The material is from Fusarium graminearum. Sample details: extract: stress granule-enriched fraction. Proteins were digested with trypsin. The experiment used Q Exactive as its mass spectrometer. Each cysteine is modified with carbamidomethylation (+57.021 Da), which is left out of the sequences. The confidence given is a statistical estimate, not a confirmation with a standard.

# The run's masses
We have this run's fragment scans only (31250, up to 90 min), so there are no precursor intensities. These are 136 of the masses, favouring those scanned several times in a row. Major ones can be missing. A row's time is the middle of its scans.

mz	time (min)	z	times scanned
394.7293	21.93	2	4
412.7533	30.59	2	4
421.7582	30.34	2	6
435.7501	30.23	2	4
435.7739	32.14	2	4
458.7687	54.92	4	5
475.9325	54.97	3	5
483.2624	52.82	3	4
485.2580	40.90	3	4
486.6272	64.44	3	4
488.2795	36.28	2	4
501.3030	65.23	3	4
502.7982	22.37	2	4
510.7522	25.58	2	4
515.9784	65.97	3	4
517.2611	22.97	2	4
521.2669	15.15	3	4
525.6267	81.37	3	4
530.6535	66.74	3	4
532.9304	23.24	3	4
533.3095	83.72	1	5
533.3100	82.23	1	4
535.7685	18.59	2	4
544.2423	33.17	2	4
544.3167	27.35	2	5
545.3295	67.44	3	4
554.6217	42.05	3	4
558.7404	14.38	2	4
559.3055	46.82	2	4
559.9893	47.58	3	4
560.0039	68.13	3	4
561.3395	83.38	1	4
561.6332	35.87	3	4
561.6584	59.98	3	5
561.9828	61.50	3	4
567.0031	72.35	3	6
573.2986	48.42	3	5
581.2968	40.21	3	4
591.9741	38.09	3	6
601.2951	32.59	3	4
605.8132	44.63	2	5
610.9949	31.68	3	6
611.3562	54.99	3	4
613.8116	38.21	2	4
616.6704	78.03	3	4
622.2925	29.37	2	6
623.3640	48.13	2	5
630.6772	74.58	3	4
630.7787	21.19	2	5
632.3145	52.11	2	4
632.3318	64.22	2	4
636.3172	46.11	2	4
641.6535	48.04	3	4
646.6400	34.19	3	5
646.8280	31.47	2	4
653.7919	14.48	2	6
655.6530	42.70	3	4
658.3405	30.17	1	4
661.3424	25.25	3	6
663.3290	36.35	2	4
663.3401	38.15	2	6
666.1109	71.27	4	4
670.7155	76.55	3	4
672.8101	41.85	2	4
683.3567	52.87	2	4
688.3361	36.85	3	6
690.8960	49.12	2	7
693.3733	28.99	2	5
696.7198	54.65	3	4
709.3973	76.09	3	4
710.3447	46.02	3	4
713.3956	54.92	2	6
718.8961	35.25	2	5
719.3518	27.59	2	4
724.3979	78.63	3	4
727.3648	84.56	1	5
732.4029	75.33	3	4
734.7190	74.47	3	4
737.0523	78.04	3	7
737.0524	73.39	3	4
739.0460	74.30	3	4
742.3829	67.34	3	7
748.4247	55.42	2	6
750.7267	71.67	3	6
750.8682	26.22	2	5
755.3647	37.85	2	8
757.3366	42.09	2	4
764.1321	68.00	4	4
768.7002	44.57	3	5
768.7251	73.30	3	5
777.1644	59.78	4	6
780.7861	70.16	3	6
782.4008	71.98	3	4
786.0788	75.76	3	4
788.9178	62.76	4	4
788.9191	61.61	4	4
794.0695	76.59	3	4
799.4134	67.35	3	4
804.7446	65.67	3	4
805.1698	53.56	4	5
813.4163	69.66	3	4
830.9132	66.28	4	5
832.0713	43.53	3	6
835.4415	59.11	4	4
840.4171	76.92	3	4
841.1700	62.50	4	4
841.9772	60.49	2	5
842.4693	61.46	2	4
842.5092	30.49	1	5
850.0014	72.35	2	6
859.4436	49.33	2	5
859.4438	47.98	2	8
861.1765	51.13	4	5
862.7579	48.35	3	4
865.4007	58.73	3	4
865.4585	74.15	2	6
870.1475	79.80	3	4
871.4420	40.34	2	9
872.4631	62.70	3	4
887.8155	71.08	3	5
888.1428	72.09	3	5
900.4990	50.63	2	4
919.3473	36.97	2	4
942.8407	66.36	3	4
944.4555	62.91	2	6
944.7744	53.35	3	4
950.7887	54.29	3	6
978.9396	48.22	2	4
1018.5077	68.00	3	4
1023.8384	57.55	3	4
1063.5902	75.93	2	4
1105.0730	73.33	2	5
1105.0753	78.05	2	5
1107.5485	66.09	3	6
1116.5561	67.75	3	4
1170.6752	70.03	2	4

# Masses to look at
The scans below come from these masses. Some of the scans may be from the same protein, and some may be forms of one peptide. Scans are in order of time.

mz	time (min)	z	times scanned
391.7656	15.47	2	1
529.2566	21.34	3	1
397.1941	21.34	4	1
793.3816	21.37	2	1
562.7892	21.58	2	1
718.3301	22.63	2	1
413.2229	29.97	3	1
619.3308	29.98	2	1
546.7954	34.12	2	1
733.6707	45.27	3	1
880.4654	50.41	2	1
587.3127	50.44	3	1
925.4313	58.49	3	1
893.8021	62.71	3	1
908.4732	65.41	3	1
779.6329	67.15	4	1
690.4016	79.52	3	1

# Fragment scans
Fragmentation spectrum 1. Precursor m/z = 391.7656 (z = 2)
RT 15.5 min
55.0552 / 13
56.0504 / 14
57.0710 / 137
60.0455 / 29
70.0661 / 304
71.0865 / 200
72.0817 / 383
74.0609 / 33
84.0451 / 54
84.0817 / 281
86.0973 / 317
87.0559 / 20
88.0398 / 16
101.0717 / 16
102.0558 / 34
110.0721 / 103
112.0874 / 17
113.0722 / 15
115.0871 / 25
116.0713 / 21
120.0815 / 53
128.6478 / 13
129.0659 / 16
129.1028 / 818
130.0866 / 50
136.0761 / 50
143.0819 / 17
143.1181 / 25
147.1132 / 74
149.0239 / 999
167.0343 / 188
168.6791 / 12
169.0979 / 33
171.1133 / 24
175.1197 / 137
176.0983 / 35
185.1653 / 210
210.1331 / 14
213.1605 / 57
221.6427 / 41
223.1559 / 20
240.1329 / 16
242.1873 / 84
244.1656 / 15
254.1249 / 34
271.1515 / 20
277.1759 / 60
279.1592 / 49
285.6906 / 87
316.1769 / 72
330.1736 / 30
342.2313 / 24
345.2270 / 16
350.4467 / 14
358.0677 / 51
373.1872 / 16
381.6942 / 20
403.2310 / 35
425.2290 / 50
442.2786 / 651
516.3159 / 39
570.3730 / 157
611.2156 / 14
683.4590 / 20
Assignments: 175.1197 (y1 +R), 345.2270 (y3 +AV), 442.2786 (y4 +P), 221.6427 (y4++), 570.3730 (y5 +K), 285.6906 (y5++), 683.4590 (y6 +L), 342.2313 (y6++), 213.1605 (b2 +VL), 277.1759 (y5-NH3++), 185.1653 (a2), 70.0661 (P immonium), 72.0817 (V immonium), 84.0817 (K-NH3 immonium), 86.0973 (L/I immonium), 112.0874 (R-NH3 immonium)
Match: VLKPAVR
Chance of being right: 95%
Source protein: Ribonuclease (FUG_LOCUS258081, A0A2H3HQD0, Gibberella zeae)

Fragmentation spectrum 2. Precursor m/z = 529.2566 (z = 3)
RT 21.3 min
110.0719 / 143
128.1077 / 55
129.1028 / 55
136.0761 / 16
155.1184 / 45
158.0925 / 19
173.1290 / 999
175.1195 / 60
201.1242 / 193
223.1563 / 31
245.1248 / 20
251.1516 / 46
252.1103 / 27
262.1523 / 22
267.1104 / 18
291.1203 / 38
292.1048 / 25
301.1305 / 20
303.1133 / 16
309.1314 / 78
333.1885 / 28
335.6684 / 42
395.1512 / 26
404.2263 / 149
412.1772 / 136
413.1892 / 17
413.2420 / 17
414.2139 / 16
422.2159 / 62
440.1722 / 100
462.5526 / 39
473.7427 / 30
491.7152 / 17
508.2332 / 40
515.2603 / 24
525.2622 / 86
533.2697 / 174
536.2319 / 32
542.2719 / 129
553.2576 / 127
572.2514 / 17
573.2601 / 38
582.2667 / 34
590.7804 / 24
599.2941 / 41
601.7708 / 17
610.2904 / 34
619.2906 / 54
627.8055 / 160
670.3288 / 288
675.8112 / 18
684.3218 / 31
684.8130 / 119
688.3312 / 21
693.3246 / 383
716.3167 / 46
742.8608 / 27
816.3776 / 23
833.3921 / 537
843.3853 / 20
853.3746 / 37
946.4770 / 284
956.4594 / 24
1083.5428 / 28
Assignments: 175.1195 (y1 +R), 262.1523 (y2 +S), 333.1885 (y3 +A), 404.2263 (y4 +A), 533.2697 (y5 +E), 670.3288 (y6 +H), 335.6684 (y6++), 833.3921 (y7 +Y), 946.4770 (y8 +L), 473.7427 (y8++), 1083.5428 (y9 +H), 542.2719 (y9++), 599.2941 (y10++ +N), 627.8055 (y11++ +G), 693.3246 (y12++ +M), 462.5526 (y12+++), 742.8608 (y13++ +V), 201.1242 (b2 +TV), 158.0925 (y1-NH3), 245.1248 (y2-NH3), 515.2603 (y5-H2O), 590.7804 (y10-NH3++), 619.2906 (y11-NH3++), 684.3218 (y12-H2O++), 684.8130 (y12-NH3++), 173.1290 (a2), 223.1563 (int(HL-CO)), 251.1516 (int(HL)), 252.1103 (int(NH)), 267.1104 (int(HE)), 301.1305 (int(YH)), 303.1133 (int(MGN)), 309.1314 (int(GNH)), 414.2139 (int(HLY)), 422.2159 (int(GNHL)), 440.1722 (int(MGNH)), 110.0719 (H immonium), 136.0761 (Y immonium)
Match: TVMGNHLYHEAASR
Chance of being right: 99%
Source protein: Uncharacterized protein (FUG_LOCUS578, A0A2H3FQ33, Gibberella zeae)

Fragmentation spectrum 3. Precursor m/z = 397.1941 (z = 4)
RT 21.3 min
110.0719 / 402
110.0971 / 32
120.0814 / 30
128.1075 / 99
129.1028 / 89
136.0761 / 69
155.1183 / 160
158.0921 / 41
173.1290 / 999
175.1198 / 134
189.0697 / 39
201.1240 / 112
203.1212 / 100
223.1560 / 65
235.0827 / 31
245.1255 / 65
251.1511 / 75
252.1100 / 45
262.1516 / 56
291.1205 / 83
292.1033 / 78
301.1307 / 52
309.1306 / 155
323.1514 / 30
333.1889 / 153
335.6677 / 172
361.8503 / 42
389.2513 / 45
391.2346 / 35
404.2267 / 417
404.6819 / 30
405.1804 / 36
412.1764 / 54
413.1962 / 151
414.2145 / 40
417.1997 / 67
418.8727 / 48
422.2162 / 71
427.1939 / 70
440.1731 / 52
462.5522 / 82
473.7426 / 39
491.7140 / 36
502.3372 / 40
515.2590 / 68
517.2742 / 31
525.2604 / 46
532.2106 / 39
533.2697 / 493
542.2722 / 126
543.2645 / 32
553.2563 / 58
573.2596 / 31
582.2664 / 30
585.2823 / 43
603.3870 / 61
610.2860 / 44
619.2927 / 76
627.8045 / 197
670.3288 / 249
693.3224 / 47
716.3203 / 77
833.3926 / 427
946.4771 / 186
Same neutral mass as scan 2, in a different charge state and at about the same time. Recurring here: that scan's y6++, y7, y8, y8++, y9++, y11++, y12++ and y12+++.
Assignments: 175.1198 (y1 +R), 262.1516 (y2 +S), 333.1889 (y3 +A), 404.2267 (y4 +A), 533.2697 (y5 +E), 670.3288 (y6 +H), 335.6677 (y6++), 833.3926 (y7 +Y), 417.1997 (y7++), 946.4771 (y8 +L), 473.7426 (y8++), 542.2722 (y9++ +H), 361.8503 (y9+++), 627.8045 (y11++ +GN), 418.8727 (y11+++), 693.3224 (y12++ +M), 462.5522 (y12+++), 201.1240 (b2 +TV), 158.0921 (y1-NH3), 245.1255 (y2-NH3), 515.2590 (y5-H2O), 619.2927 (y11-NH3++), 173.1290 (a2), 189.0697 (int(MG)), 223.1560 (int(HL-CO)), 251.1511 (int(HL)), 252.1100 (int(NH)), 301.1307 (int(YH)), 309.1306 (int(GNH)), 414.2145 (int(HLY)), 422.2162 (int(GNHL)), 440.1731 (int(MGNH)), 110.0719 (H immonium), 136.0761 (Y immonium)
Match: TVMGNHLYHEAASR
Chance of being right: 99%
Source protein: Uncharacterized protein (FUG_LOCUS578, A0A2H3FQ33, Gibberella zeae)

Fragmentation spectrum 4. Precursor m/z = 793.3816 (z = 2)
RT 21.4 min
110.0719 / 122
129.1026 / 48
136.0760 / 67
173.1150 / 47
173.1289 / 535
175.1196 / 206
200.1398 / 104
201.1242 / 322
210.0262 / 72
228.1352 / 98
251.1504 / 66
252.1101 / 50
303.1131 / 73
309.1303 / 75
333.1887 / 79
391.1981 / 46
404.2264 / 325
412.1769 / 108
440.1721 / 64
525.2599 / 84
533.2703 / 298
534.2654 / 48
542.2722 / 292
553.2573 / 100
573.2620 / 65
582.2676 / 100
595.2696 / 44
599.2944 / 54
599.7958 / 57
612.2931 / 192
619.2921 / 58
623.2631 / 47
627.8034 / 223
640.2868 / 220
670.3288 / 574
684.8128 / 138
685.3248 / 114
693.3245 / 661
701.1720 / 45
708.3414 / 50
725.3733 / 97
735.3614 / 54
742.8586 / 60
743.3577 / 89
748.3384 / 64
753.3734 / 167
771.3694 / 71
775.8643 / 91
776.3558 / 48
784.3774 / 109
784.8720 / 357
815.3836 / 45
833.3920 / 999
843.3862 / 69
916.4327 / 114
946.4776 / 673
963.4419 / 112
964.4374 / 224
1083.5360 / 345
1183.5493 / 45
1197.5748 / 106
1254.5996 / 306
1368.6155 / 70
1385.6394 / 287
Same neutral mass as scan 2, at another charge and at about the same time. Shared peaks include scan 2's y7, y8, y9, y9++, y10++, y11++, y12++ and y13++.
Assignments: 175.1196 (y1 +R), 333.1887 (y3 +AS), 404.2264 (y4 +A), 533.2703 (y5 +E), 670.3288 (y6 +H), 833.3920 (y7 +Y), 946.4776 (y8 +L), 1083.5360 (y9 +H), 542.2722 (y9++), 1197.5748 (y10 +N), 599.2944 (y10++), 1254.5996 (y11 +G), 627.8034 (y11++), 1385.6394 (y12 +M), 693.3245 (y12++), 742.8586 (y13++ +V), 201.1242 (b2 +TV), 640.2868 (b6), 753.3734 (b7 +L), 916.4327 (b8 +Y), 815.3836 (y7-H2O), 619.2921 (y11-NH3++), 1368.6155 (y12-NH3), 684.8128 (y12-NH3++), 623.2631 (b6-NH3), 735.3614 (b7-H2O), 173.1289 (a2), 612.2931 (a6), 725.3733 (a7), 784.3774 (precursor-H2O++), 784.8720 (precursor-NH3++), 251.1504 (int(HL)), 252.1101 (int(NH)), 303.1131 (int(MGN)), 309.1303 (int(GNH)), 440.1721 (int(MGNH)), 110.0719 (H immonium), 136.0760 (Y immonium), 599.7958 (y10++ 13C), 743.3577 (y13++ 13C)
Match: TVMGNHLYHEAASR
Chance of being right: 99%
Source protein: Uncharacterized protein (FUG_LOCUS578, A0A2H3FQ33, Gibberella zeae)

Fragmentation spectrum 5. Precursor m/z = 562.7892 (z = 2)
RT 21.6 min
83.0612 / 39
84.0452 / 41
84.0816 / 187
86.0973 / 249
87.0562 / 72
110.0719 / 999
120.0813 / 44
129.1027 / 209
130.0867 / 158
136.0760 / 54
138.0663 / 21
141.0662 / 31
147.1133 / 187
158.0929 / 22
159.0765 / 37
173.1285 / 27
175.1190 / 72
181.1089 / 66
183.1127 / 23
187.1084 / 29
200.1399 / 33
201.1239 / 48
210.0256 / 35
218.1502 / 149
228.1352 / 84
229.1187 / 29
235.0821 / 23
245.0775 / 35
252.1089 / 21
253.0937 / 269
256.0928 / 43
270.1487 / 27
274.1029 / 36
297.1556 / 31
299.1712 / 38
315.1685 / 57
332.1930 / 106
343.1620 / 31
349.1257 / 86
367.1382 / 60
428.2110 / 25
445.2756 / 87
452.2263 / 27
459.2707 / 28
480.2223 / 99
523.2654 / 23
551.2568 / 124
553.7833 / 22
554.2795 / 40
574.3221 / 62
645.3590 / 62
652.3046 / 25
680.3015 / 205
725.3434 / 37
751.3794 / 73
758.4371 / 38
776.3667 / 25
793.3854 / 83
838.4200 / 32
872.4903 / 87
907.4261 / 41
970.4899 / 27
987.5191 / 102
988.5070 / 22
Assignments: 147.1133 (y1 +K), 218.1502 (y2 +A), 332.1930 (y3 +N), 445.2756 (y4 +L), 574.3221 (y5 +E), 645.3590 (y6 +A), 758.4371 (y7 +L), 872.4903 (y8 +N), 987.5191 (y9 +D), 253.0937 (b2 +HD), 367.1382 (b3 +N), 480.2223 (b4 +L), 551.2568 (b5 +A), 680.3015 (b6 +E), 793.3854 (b7 +L), 907.4261 (b8 +N), 129.1027 (y1-H2O), 130.0867 (y1-NH3), 200.1399 (y2-H2O), 201.1239 (y2-NH3), 315.1685 (y3-NH3), 970.4899 (y9-NH3), 235.0821 (b2-H2O), 349.1257 (b3-H2O), 776.3667 (b7-NH3), 452.2263 (a4), 523.2654 (a5), 652.3046 (a6), 553.7833 (precursor-H2O++), 554.2795 (precursor-NH3++), 228.1352 (int(NL)), 299.1712 (int(NLA)), 343.1620 (int(DNL)), 84.0452 (E-H2O immonium), 84.0816 (K-NH3 immonium), 86.0973 (L/I immonium), 87.0562 (N immonium), 110.0719 (H immonium)
Match: HDNLAELNAK
Chance of being right: 99%
Source protein: Protein root UVB sensitive/RUS domain-containing protein (FUG_LOCUS318433, A0A2H3G4Z4, Gibberella zeae)

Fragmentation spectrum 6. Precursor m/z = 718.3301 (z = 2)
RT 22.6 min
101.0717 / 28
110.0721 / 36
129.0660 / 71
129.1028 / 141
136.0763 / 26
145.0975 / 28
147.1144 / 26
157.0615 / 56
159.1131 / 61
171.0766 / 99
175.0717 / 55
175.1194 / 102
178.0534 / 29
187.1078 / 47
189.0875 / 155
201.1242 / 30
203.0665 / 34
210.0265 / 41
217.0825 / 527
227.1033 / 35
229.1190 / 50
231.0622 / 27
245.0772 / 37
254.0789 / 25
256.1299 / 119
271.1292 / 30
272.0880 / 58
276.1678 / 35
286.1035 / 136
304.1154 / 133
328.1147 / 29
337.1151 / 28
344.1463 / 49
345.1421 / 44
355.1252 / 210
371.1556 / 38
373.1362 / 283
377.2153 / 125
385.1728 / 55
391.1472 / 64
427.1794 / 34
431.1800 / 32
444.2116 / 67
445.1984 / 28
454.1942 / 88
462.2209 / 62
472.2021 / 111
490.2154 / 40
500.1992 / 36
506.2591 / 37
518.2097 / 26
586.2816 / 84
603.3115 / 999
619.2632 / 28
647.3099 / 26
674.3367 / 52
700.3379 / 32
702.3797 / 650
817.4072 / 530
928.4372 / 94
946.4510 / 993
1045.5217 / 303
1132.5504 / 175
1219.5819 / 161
Assignments: 175.1194 (y1 +R), 276.1678 (y2 +T), 377.2153 (y3 +T), 506.2591 (y4 +E), 603.3115 (y5 +P), 702.3797 (y6 +V), 817.4072 (y7 +D), 946.4510 (y8 +E), 1045.5217 (y9 +V), 1132.5504 (y10 +S), 1219.5819 (y11 +S), 217.0825 (b2 +TD), 304.1154 (b3 +S), 391.1472 (b4 +S), 490.2154 (b5 +V), 619.2632 (b6 +E), 586.2816 (y5-NH3), 928.4372 (y8-H2O), 286.1035 (b3-H2O), 373.1362 (b4-H2O), 472.2021 (b5-H2O), 189.0875 (a2), 462.2209 (a5), 157.0615 (int(SS-H2O)), 159.1131 (int(SV-CO)), 175.0717 (int(SS)), 187.1078 (int(SV)), 201.1242 (int(VE-CO)), 203.0665 (int(DS)), 227.1033 (int(PE)), 229.1190 (int(VE)), 245.0772 (int(ED)), 344.1463 (int(VED)), 431.1800 (int(SVED))
Match: TDSSVEDVPETTR
Chance of being right: 99%
Source protein: Ribonuclease (FUG_LOCUS258081, A0A2H3HQD0, Gibberella zeae)

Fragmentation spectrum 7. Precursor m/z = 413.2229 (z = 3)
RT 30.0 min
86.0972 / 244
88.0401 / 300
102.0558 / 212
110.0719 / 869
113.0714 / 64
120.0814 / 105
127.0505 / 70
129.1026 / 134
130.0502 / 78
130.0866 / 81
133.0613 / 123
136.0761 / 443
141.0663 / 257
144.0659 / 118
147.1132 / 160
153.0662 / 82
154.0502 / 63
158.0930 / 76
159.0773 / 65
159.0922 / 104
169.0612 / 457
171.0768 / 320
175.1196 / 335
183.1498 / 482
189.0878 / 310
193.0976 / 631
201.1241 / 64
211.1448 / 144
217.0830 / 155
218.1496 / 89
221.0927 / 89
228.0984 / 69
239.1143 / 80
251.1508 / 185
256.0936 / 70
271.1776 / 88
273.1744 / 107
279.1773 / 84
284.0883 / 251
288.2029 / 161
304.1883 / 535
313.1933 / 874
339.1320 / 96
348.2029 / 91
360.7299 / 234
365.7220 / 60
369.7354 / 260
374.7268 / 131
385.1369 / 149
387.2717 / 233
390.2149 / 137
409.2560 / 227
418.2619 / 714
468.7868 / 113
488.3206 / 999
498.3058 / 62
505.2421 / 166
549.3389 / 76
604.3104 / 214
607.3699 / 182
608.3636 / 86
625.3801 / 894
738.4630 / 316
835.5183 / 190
Assignments: 175.1196 (y1 +R), 288.2029 (y2 +I), 387.2717 (y3 +V), 488.3206 (y4 +T), 625.3801 (y5 +H), 313.1933 (y5++), 738.4630 (y6 +L), 369.7354 (y6++), 835.5183 (y7 +P), 418.2619 (y7++), 468.7868 (y8++ +T), 158.0930 (y1-NH3), 271.1776 (y2-NH3), 607.3699 (y5-H2O), 304.1883 (y5-H2O++), 360.7299 (y6-H2O++), 409.2560 (y7-H2O++), 169.0612 (b2-H2O), 284.0883 (b3-H2O), 385.1369 (b4-H2O), 102.0558 (a1), 159.0773 (a2), 183.1498 (int(PL-CO)), 189.0878 (int(DT-CO)), 201.1241 (int(TV)), 211.1448 (int(PL)), 217.0830 (int(DT)), 239.1143 (int(HT)), 251.1508 (int(LH)), 348.2029 (int(PLH)), 86.0972 (L/I immonium), 88.0401 (D immonium), 110.0719 (H immonium)
Match: EGDTPLHTVIR
Chance of being right: 99%
Source protein: Uncharacterized protein (FUG_LOCUS578, A0A2H3FQ33, Gibberella zeae)

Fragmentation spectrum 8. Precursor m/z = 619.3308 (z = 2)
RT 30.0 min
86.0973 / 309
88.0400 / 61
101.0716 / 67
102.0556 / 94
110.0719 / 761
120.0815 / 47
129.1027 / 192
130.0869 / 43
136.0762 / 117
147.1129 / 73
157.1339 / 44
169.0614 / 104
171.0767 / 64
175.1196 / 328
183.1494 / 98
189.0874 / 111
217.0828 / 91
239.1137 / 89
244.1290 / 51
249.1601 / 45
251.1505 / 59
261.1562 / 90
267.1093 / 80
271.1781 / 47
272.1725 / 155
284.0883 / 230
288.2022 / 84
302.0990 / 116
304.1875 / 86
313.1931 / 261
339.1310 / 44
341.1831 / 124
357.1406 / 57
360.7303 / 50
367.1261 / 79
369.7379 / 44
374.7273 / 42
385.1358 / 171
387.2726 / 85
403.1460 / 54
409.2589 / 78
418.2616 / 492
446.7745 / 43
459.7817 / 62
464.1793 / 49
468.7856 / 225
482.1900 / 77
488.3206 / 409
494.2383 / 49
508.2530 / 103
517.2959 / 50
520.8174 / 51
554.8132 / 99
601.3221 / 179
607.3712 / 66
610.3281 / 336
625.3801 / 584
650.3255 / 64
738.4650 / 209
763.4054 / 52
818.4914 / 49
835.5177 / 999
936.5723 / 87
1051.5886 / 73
The same neutral mass as scan 7, at another charge and at about the same time. Recurring here: scan 7's y4, y5, y5++, y6, y6++, y7, y7++ and y8++.
Assignments: 175.1196 (y1 +R), 288.2022 (y2 +I), 387.2726 (y3 +V), 488.3206 (y4 +T), 625.3801 (y5 +H), 313.1931 (y5++), 738.4650 (y6 +L), 369.7379 (y6++), 835.5177 (y7 +P), 418.2616 (y7++), 936.5723 (y8 +T), 468.7856 (y8++), 1051.5886 (y9 +D), 554.8132 (y10++ +G), 302.0990 (b3 +EGD), 403.1460 (b4 +T), 271.1781 (y2-NH3), 607.3712 (y5-H2O), 304.1875 (y5-H2O++), 360.7303 (y6-H2O++), 818.4914 (y7-NH3), 409.2589 (y7-H2O++), 459.7817 (y8-H2O++), 517.2959 (y9-H2O++), 169.0614 (b2-H2O), 284.0883 (b3-H2O), 385.1358 (b4-H2O), 482.1900 (b5-H2O), 102.0556 (a1), 610.3281 (precursor-H2O++), 189.0874 (int(DT-CO)), 217.0828 (int(DT)), 239.1137 (int(HT)), 251.1505 (int(LH)), 86.0973 (L/I immonium), 88.0400 (D immonium), 110.0719 (H immonium)
Match: EGDTPLHTVIR
Chance of being right: 99%
Source protein: Uncharacterized protein (FUG_LOCUS578, A0A2H3FQ33, Gibberella zeae)

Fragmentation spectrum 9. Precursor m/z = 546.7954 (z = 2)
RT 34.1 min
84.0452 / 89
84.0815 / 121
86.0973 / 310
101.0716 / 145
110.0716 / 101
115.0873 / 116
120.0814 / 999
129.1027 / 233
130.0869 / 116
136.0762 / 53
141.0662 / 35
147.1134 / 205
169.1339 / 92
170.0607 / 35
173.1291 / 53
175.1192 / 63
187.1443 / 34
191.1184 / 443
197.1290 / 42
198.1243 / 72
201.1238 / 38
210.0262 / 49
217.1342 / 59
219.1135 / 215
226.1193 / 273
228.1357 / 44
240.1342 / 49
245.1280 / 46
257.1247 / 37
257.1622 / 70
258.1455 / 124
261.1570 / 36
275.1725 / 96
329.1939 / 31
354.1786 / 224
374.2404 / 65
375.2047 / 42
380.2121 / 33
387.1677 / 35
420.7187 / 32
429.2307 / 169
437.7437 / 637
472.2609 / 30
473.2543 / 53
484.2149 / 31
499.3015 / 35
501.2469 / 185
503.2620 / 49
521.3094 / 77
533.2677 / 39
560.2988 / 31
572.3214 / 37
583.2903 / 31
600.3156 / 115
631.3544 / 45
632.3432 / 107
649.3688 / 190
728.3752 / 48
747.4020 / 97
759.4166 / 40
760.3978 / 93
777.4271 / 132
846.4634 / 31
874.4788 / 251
Assignments: 147.1134 (y1 +K), 275.1725 (y2 +Q), 374.2404 (y3 +V), 521.3094 (y4 +F), 261.1570 (y4++), 649.3688 (y5 +Q), 777.4271 (y6 +Q), 874.4788 (y7 +P), 437.7437 (y7++), 219.1135 (b2 +FA), 129.1027 (y1-H2O), 130.0869 (y1-NH3), 257.1622 (y2-H2O), 258.1455 (y2-NH3), 632.3432 (y5-NH3), 760.3978 (y6-NH3), 429.2307 (y7-NH3++), 191.1184 (a2), 198.1243 (int(PQ-CO)), 226.1193 (int(PQ)), 228.1357 (int(VQ)), 257.1247 (int(QQ)), 354.1786 (int(PQQ)), 375.2047 (int(QFV)), 501.2469 (int(PQQF)), 503.2620 (int(QQFV)), 600.3156 (int(PQQFV)), 728.3752 (int(PQQFVQ)), 84.0452 (Q-NH3 immonium), 84.0815 (K-NH3 immonium), 101.0716 (Q immonium), 120.0814 (F immonium)
Match: FAPQQFVQK
Chance of being right: 99%
Source protein: Signal recognition particle 54 kDa protein (FUG_LOCUS237151, A0A4U9ERE3, Gibberella zeae)

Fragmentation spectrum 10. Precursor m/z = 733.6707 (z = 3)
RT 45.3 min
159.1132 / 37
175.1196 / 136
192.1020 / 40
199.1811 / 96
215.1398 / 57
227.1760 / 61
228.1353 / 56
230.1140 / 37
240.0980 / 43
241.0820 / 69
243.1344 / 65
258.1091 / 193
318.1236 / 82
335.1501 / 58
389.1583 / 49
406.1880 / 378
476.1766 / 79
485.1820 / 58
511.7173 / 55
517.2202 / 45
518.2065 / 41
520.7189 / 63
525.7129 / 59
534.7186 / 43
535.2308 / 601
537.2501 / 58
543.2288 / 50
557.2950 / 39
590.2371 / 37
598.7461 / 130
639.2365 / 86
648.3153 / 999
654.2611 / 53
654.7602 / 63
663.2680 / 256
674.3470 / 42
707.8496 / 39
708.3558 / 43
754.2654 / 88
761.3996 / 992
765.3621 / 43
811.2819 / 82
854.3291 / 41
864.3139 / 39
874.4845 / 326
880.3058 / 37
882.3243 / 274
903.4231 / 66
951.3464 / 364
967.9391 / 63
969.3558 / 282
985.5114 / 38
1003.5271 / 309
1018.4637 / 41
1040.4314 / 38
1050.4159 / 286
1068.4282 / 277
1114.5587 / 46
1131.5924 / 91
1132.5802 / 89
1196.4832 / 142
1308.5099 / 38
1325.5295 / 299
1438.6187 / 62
Assignments: 175.1196 (y1 +R), 335.1501 (y2 +C), 406.1880 (y3 +A), 535.2308 (y4 +E), 648.3153 (y5 +I), 761.3996 (y6 +L), 874.4845 (y7 +I), 1003.5271 (y8 +E), 1131.5924 (y9 +Q), 639.2365 (b6), 754.2654 (b7 +D), 811.2819 (b8 +G), 882.3243 (b9 +A), 969.3558 (b10 +S), 485.1820 (b10++), 1068.4282 (b11 +V), 534.7186 (b11++), 1196.4832 (b12 +Q), 598.7461 (b12++), 1325.5295 (b13 +E), 663.2680 (b13++), 1438.6187 (b14 +I), 318.1236 (y2-NH3), 389.1583 (y3-NH3), 517.2202 (y4-H2O), 518.2065 (y4-NH3), 985.5114 (y8-H2O), 1114.5587 (y9-NH3), 557.2950 (y9-H2O++), 864.3139 (b9-H2O), 951.3464 (b10-H2O), 476.1766 (b10-H2O++), 1050.4159 (b11-H2O), 525.7129 (b11-H2O++), 590.2371 (b12-NH3++), 1308.5099 (b13-NH3), 654.2611 (b13-H2O++), 654.7602 (b13-NH3++), 854.3291 (a9), 1040.4314 (a11), 199.1811 (int(IL-CO)), 215.1398 (int(EI-CO)), 227.1760 (int(IL)), 228.1353 (int(VQ)), 230.1140 (int(QE-CO)), 240.0980 (int(QE-H2O)), 243.1344 (int(EI)), 258.1091 (int(QE))
Match: AGDEEHDGASVQEILIEACR
Chance of being right: 95%
Source protein: Uncharacterized protein (FUG_LOCUS578, A0A2H3FQ33, Gibberella zeae)

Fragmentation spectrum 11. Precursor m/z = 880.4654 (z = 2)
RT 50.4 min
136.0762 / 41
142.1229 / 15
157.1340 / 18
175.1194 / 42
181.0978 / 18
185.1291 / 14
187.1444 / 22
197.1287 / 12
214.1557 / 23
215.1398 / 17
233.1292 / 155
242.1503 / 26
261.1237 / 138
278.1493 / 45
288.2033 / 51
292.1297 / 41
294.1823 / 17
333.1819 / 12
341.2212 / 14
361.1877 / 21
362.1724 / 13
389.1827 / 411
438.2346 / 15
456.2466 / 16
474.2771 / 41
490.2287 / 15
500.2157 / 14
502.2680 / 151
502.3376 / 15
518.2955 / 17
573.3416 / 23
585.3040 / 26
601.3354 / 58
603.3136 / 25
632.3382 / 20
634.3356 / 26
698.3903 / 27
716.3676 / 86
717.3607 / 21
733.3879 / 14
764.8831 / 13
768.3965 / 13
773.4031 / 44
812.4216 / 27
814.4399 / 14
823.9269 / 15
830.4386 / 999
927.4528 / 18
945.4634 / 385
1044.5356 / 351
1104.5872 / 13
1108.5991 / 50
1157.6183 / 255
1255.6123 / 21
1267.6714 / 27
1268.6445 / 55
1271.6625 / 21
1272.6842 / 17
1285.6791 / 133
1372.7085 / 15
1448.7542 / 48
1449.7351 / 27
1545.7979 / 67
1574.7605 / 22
Assignments: 175.1194 (y1 +R), 288.2033 (y2 +L), 518.2955 (y4 +TE), 632.3382 (y5 +N), 733.3879 (y6 +T), 830.4386 (y7 +P), 945.4634 (y8 +D), 1044.5356 (y9 +V), 1157.6183 (y10 +L), 1285.6791 (y11 +Q), 1448.7542 (y12 +Y), 1545.7979 (y13 +P), 773.4031 (y13++), 823.9269 (y14++ +T), 215.1398 (b2 +LT), 603.3136 (b5 +PYQ), 812.4216 (y7-H2O), 927.4528 (y8-H2O), 1267.6714 (y11-H2O), 1268.6445 (y11-NH3), 634.3356 (y11-H2O++), 764.8831 (y13-NH3++), 197.1287 (b2-H2O), 294.1823 (b3-H2O), 585.3040 (b5-H2O), 698.3903 (b6-H2O), 187.1444 (a2), 214.1557 (int(QL-CO)), 233.1292 (int(PY-CO)), 242.1503 (int(QL)), 261.1237 (int(PY)), 292.1297 (int(YQ)), 341.2212 (int(QLV)), 362.1724 (int(TPY)), 389.1827 (int(PYQ)), 456.2466 (int(QLVD)), 490.2287 (int(TPYQ)), 502.2680 (int(PYQL)), 601.3354 (int(PYQLV)), 716.3676 (int(PYQLVD)), 136.0762 (Y immonium)
Match: LTPYQLVDPTNTELR
Chance of being right: 99%
Source protein: Uncharacterized protein (FUG_LOCUS578, A0A2H3FQ33, Gibberella zeae)

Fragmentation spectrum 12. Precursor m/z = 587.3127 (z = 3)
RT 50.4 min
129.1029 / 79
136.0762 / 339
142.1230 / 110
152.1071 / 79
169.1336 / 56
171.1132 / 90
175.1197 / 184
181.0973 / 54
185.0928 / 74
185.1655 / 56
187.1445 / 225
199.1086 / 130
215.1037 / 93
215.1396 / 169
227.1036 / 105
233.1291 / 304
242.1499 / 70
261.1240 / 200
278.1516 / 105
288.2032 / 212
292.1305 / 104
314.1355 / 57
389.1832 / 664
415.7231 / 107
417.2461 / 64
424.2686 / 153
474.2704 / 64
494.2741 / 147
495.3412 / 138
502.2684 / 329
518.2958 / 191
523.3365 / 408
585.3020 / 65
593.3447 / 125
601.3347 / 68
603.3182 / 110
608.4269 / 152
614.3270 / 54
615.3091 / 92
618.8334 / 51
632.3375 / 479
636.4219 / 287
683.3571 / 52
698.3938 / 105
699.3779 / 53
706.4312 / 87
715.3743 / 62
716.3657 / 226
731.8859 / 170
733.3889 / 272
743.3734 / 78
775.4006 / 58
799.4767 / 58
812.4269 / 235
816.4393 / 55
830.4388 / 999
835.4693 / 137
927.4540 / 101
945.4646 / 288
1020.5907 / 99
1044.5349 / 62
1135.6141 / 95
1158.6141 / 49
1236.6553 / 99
The same neutral mass as scan 11, at another charge and at about the same time. Recurring here: scan 11's y1, y2, y4, y5, y6, y7, y8 and y9.
Assignments: 175.1197 (y1 +R), 288.2032 (y2 +L), 417.2461 (y3 +E), 518.2958 (y4 +T), 632.3375 (y5 +N), 733.3889 (y6 +T), 830.4388 (y7 +P), 415.7231 (y7++), 945.4646 (y8 +D), 1044.5349 (y9 +V), 215.1396 (b2 +LT), 603.3182 (b5 +PYQ), 614.3270 (y5-H2O), 615.3091 (y5-NH3), 715.3743 (y6-H2O), 716.3657 (y6-NH3), 812.4269 (y7-H2O), 927.4540 (y8-H2O), 585.3020 (b5-H2O), 698.3938 (b6-H2O), 699.3779 (b6-NH3), 187.1445 (a2), 171.1132 (int(TP-CO)), 181.0973 (int(TP-H2O)), 199.1086 (int(TP)), 215.1037 (int(VD)), 233.1291 (int(PY-CO)), 242.1499 (int(QL)), 261.1240 (int(PY)), 292.1305 (int(YQ)), 314.1355 (int(DPT)), 389.1832 (int(PYQ)), 502.2684 (int(PYQL)), 601.3347 (int(PYQLV)), 136.0762 (Y immonium)
Match: LTPYQLVDPTNTELR
Chance of being right: 99%
Source protein: Uncharacterized protein (FUG_LOCUS578, A0A2H3FQ33, Gibberella zeae)

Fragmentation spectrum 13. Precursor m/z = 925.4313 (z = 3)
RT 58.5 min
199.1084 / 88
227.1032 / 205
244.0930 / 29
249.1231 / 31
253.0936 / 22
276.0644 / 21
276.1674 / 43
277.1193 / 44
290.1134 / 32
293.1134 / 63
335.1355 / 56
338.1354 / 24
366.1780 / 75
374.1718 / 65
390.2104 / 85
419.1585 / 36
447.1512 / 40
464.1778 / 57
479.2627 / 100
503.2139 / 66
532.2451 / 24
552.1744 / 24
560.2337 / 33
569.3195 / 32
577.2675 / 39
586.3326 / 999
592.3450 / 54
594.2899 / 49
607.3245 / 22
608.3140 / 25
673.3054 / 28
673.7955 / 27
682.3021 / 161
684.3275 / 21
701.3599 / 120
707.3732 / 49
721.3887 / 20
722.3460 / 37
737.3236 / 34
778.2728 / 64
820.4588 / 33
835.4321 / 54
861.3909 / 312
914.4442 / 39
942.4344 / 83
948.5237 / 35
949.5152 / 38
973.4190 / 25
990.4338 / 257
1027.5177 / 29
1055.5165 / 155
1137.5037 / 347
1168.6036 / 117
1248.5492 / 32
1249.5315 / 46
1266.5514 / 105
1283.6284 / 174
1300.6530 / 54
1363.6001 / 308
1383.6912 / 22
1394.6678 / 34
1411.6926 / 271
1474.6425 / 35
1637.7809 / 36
Assignments: 276.1674 (y2 +TR), 390.2104 (y3 +N), 586.3326 (y5 +PV), 701.3599 (y6 +D), 861.3909 (y7 +C), 990.4338 (y8 +E), 1137.5037 (y9 +F), 1266.5514 (y10 +E), 1363.6001 (y11 +P), 682.3021 (y11++), 335.1355 (b3 +GNY), 464.1778 (b4 +E), 577.2675 (b5 +I), 942.4344 (b8 +IDH), 1055.5165 (b9 +L), 1168.6036 (b10 +L), 1283.6284 (b11 +D), 1411.6926 (b12 +Q), 1637.7809 (b14 +PE), 684.3275 (y6-NH3), 673.7955 (y11-NH3++), 1474.6425 (y12-NH3), 737.3236 (y12-H2O++), 447.1512 (b4-NH3), 560.2337 (b5-NH3), 1394.6678 (b12-NH3), 914.4442 (a8), 1027.5177 (a9), 1383.6912 (a12), 199.1084 (int(PE-CO)), 227.1032 (int(PE)), 244.0930 (int(DQ)), 249.1231 (int(EF-CO)), 253.0936 (int(DH)), 276.0644 (int(CD)), 277.1193 (int(EF)), 293.1134 (int(YE)), 366.1780 (int(IDH)), 374.1718 (int(PEF)), 479.2627 (int(IIDH)), 503.2139 (int(PEFE)), 552.1744 (int(FECD)), 778.2728 (int(PEFECD))
Match: GNYEIIDHLLDQPEFECDPVNTR
Chance of being right: 99%
Source protein: Uncharacterized protein (FUG_LOCUS578, A0A2H3FQ33, Gibberella zeae)

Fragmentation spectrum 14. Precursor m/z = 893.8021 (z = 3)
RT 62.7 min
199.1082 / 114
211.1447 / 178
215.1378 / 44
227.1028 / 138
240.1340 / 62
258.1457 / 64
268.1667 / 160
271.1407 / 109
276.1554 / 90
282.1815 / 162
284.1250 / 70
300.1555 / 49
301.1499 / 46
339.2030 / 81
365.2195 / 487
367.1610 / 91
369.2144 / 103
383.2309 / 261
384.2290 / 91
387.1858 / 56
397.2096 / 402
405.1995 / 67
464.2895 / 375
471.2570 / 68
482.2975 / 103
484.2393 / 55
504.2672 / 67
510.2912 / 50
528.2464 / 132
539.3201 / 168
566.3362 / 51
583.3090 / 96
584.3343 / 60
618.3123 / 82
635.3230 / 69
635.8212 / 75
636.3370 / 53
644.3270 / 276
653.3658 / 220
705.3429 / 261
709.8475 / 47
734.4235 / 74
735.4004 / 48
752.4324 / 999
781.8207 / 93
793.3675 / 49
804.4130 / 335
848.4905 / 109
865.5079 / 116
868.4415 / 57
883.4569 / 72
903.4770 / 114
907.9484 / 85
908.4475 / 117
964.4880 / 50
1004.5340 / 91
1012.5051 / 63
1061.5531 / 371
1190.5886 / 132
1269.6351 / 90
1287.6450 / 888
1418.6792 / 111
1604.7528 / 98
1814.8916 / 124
Assignments: nothing assigned
Match: none found

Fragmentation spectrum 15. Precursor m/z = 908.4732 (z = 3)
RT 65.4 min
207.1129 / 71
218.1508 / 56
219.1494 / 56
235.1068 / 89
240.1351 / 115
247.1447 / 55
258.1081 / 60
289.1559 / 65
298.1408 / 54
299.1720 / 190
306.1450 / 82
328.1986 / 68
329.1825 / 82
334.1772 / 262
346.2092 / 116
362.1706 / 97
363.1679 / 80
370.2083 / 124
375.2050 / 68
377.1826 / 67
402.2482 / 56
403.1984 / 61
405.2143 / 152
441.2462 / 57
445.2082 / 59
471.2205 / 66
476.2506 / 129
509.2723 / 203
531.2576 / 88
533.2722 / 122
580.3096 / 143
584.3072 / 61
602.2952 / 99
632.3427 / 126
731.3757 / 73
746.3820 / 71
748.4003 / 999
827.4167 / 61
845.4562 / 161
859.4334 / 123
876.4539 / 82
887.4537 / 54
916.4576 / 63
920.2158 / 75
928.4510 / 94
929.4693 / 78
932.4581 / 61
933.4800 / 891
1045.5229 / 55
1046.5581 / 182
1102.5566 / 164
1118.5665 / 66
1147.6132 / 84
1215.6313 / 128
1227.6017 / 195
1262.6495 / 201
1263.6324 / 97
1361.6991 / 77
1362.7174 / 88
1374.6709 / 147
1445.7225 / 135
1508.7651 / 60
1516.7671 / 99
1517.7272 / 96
Assignments: 218.1508 (y2 +AK), 346.2092 (y3 +Q), 509.2723 (y4 +Y), 580.3096 (y5 +A), 748.4003 (y7 +PA), 876.4539 (y8 +Q), 933.4800 (y9 +G), 1046.5581 (y10 +I), 1147.6132 (y11 +T), 1262.6495 (y12 +D), 1361.6991 (y13 +V), 1508.7651 (y14 +F), 334.1772 (b3 +AVY), 405.2143 (b4 +A), 476.2506 (b5 +A), 533.2722 (b6 +G), 632.3427 (b7 +V), 746.3820 (b8 +N), 845.4562 (b9 +V), 1102.5566 (b11 +QE), 1215.6313 (b12 +I), 1362.7174 (b13 +F), 328.1986 (y3-H2O), 329.1825 (y3-NH3), 731.3757 (y7-NH3), 859.4334 (y8-NH3), 916.4576 (y9-NH3), 207.1129 (int(YA-CO)), 219.1494 (int(FV-CO)), 235.1068 (int(YA)), 240.1351 (int(PAA)), 247.1447 (int(FV)), 258.1081 (int(QE)), 299.1720 (int(IGQ)), 306.1450 (int(YAA)), 362.1706 (int(FVD)), 363.1679 (int(AYQ)), 370.2083 (int(GVNV)), 403.1984 (int(PAAY)), 441.2462 (int(VNVQ)), 471.2205 (int(NVQE)), 531.2576 (int(PAAYQ)), 602.2952 (int(PAAYQA))
Match: AVYAAGVNVQEIFVDTIGQPAAYQAK
Chance of being right: 99%
Source protein: Ribonuclease (FUG_LOCUS258081, A0A2H3HQD0, Gibberella zeae)

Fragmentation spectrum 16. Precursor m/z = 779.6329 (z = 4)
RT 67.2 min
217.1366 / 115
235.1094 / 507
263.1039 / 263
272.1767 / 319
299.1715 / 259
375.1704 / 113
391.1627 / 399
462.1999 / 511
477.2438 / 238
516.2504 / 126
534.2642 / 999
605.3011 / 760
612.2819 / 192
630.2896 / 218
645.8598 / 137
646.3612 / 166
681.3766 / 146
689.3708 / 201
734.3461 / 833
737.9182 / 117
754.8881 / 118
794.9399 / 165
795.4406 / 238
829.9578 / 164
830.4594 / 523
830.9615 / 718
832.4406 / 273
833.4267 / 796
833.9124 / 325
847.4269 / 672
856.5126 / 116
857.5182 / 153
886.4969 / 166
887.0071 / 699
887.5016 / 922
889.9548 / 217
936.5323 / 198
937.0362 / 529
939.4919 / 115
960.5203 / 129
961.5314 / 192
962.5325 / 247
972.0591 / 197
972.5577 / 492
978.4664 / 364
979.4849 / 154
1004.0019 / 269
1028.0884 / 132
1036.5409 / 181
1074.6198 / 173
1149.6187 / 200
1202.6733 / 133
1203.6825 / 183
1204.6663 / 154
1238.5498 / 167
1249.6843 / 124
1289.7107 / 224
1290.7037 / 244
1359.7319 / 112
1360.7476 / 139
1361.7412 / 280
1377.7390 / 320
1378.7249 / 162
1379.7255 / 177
Assignments: 477.2438 (y4), 534.2642 (y5 +G), 605.3011 (y6 +A), 734.3461 (y7 +E), 847.4269 (y8 +L), 978.4664 (y9 +M), 1238.5498 (y11 +EM), 630.2896 (b5), 889.9548 (b16++), 939.4919 (b17++ +V), 1004.0019 (b18++ +E), 516.2504 (y5-H2O), 612.2819 (b5-H2O), 272.1767 (a2), 299.1715 (int(NAI))
Match: WINSEPPAQRPFGNAIVEMMLEAGSNTR
Chance of being right: 90%
Source protein: Uncharacterized protein (FUG_LOCUS578, A0A2H3FQ33, Gibberella zeae)

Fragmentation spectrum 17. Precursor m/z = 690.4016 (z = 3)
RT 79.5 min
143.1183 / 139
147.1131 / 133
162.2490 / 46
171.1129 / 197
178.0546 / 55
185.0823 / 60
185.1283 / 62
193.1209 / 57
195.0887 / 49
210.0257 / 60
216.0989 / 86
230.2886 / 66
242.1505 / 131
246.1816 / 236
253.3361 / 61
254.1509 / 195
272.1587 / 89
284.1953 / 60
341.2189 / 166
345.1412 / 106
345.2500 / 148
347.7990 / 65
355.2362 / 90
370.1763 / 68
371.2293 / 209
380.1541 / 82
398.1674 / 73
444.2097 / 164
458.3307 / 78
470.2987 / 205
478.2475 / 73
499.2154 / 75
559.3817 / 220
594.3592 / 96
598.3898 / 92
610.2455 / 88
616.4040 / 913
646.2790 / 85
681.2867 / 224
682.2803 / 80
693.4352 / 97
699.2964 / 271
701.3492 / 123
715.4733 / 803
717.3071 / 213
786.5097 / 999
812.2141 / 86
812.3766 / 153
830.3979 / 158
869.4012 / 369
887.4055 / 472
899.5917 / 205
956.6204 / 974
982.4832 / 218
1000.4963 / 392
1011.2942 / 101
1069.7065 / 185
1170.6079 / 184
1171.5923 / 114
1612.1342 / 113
Assignments: 147.1131 (y1 +K), 246.1816 (y2 +V), 345.2500 (y3 +V), 458.3307 (y4 +L), 559.3817 (y5 +T), 616.4040 (y6 +G), 715.4733 (y7 +V), 786.5097 (y8 +A), 899.5917 (y9 +L), 956.6204 (y10 +G), 1069.7065 (y11 +I), 717.3071 (b7), 830.3979 (b8 +I), 887.4055 (b9 +G), 1000.4963 (b10 +L), 1170.6079 (b12 +IG), 598.3898 (y6-H2O), 470.2987 (y10-NH3++), 398.1674 (b4-H2O), 699.2964 (b7-H2O), 812.3766 (b8-H2O), 869.4012 (b9-H2O), 982.4832 (b10-H2O), 143.1183 (int(IG-CO)), 171.1129 (int(IG)), 185.1283 (int(AI)), 216.0989 (int(SQ)), 242.1505 (int(AIG)), 254.1509 (int(GTL-H2O)), 272.1587 (int(GTL)), 284.1953 (int(IGL)), 341.2189 (int(GLIG)), 345.1412 (int(SQE)), 355.2362 (int(AIGL)), 371.2293 (int(VGTL))
Match: EASQETAIGLIGLAVGTLVVK
Chance of being right: 99%
Source protein: Protein root UVB sensitive/RUS domain-containing protein (FUG_LOCUS318433, A0A2H3G4Z4, Gibberella zeae)

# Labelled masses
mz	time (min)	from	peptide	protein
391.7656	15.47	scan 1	VLKPAVR	Ribonuclease (A0A2H3HQD0)
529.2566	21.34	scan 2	TVMGNHLYHEAASR	Uncharacterized protein (A0A2H3FQ33)
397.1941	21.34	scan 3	TVMGNHLYHEAASR	Uncharacterized protein (A0A2H3FQ33)
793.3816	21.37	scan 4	TVMGNHLYHEAASR	Uncharacterized protein (A0A2H3FQ33)
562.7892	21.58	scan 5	HDNLAELNAK	Protein root UVB sensitive/RUS domain-containing protein (A0A2H3G4Z4)
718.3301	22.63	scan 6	TDSSVEDVPETTR	Ribonuclease (A0A2H3HQD0)
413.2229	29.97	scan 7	EGDTPLHTVIR	Uncharacterized protein (A0A2H3FQ33)
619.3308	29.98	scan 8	EGDTPLHTVIR	Uncharacterized protein (A0A2H3FQ33)
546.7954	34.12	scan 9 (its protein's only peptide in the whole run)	FAPQQFVQK	Signal recognition particle 54 kDa protein (A0A4U9ERE3) (rests on one peptide)
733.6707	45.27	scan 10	AGDEEHDGASVQEILIEACR	Uncharacterized protein (A0A2H3FQ33)
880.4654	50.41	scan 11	LTPYQLVDPTNTELR	Uncharacterized protein (A0A2H3FQ33)
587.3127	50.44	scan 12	LTPYQLVDPTNTELR	Uncharacterized protein (A0A2H3FQ33)
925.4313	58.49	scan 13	GNYEIIDHLLDQPEFECDPVNTR	Uncharacterized protein (A0A2H3FQ33)
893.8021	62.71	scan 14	no label	-
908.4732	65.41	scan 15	AVYAAGVNVQEIFVDTIGQPAAYQAK	Ribonuclease (A0A2H3HQD0)
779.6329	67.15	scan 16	WINSEPPAQRPFGNAIVEMMLEAGSNTR	Uncharacterized protein (A0A2H3FQ33)
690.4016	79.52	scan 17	EASQETAIGLIGLAVGTLVVK	Protein root UVB sensitive/RUS domain-containing protein (A0A2H3G4Z4)

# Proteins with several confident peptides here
- Scans 1, 6 and 15: 3 peptides of Ribonuclease (FUG_LOCUS258081, A0A2H3HQD0, Gibberella zeae). These scans cover residues 2-14, 103-109 and 165-190 of its 338 residues.
- Scans 2, 3, 4, 7, 8, 10, 11, 12, 13 and 16: 6 peptides of Uncharacterized protein (FUG_LOCUS578, A0A2H3FQ33, Gibberella zeae). These scans cover residues 2-21, 49-124 and 131-145 of its 207 residues.
- Scans 5 and 17: 2 peptides of Protein root UVB sensitive/RUS domain-containing protein (FUG_LOCUS318433, A0A2H3G4Z4, Gibberella zeae). These scans cover residues 214-244 of its 425 residues.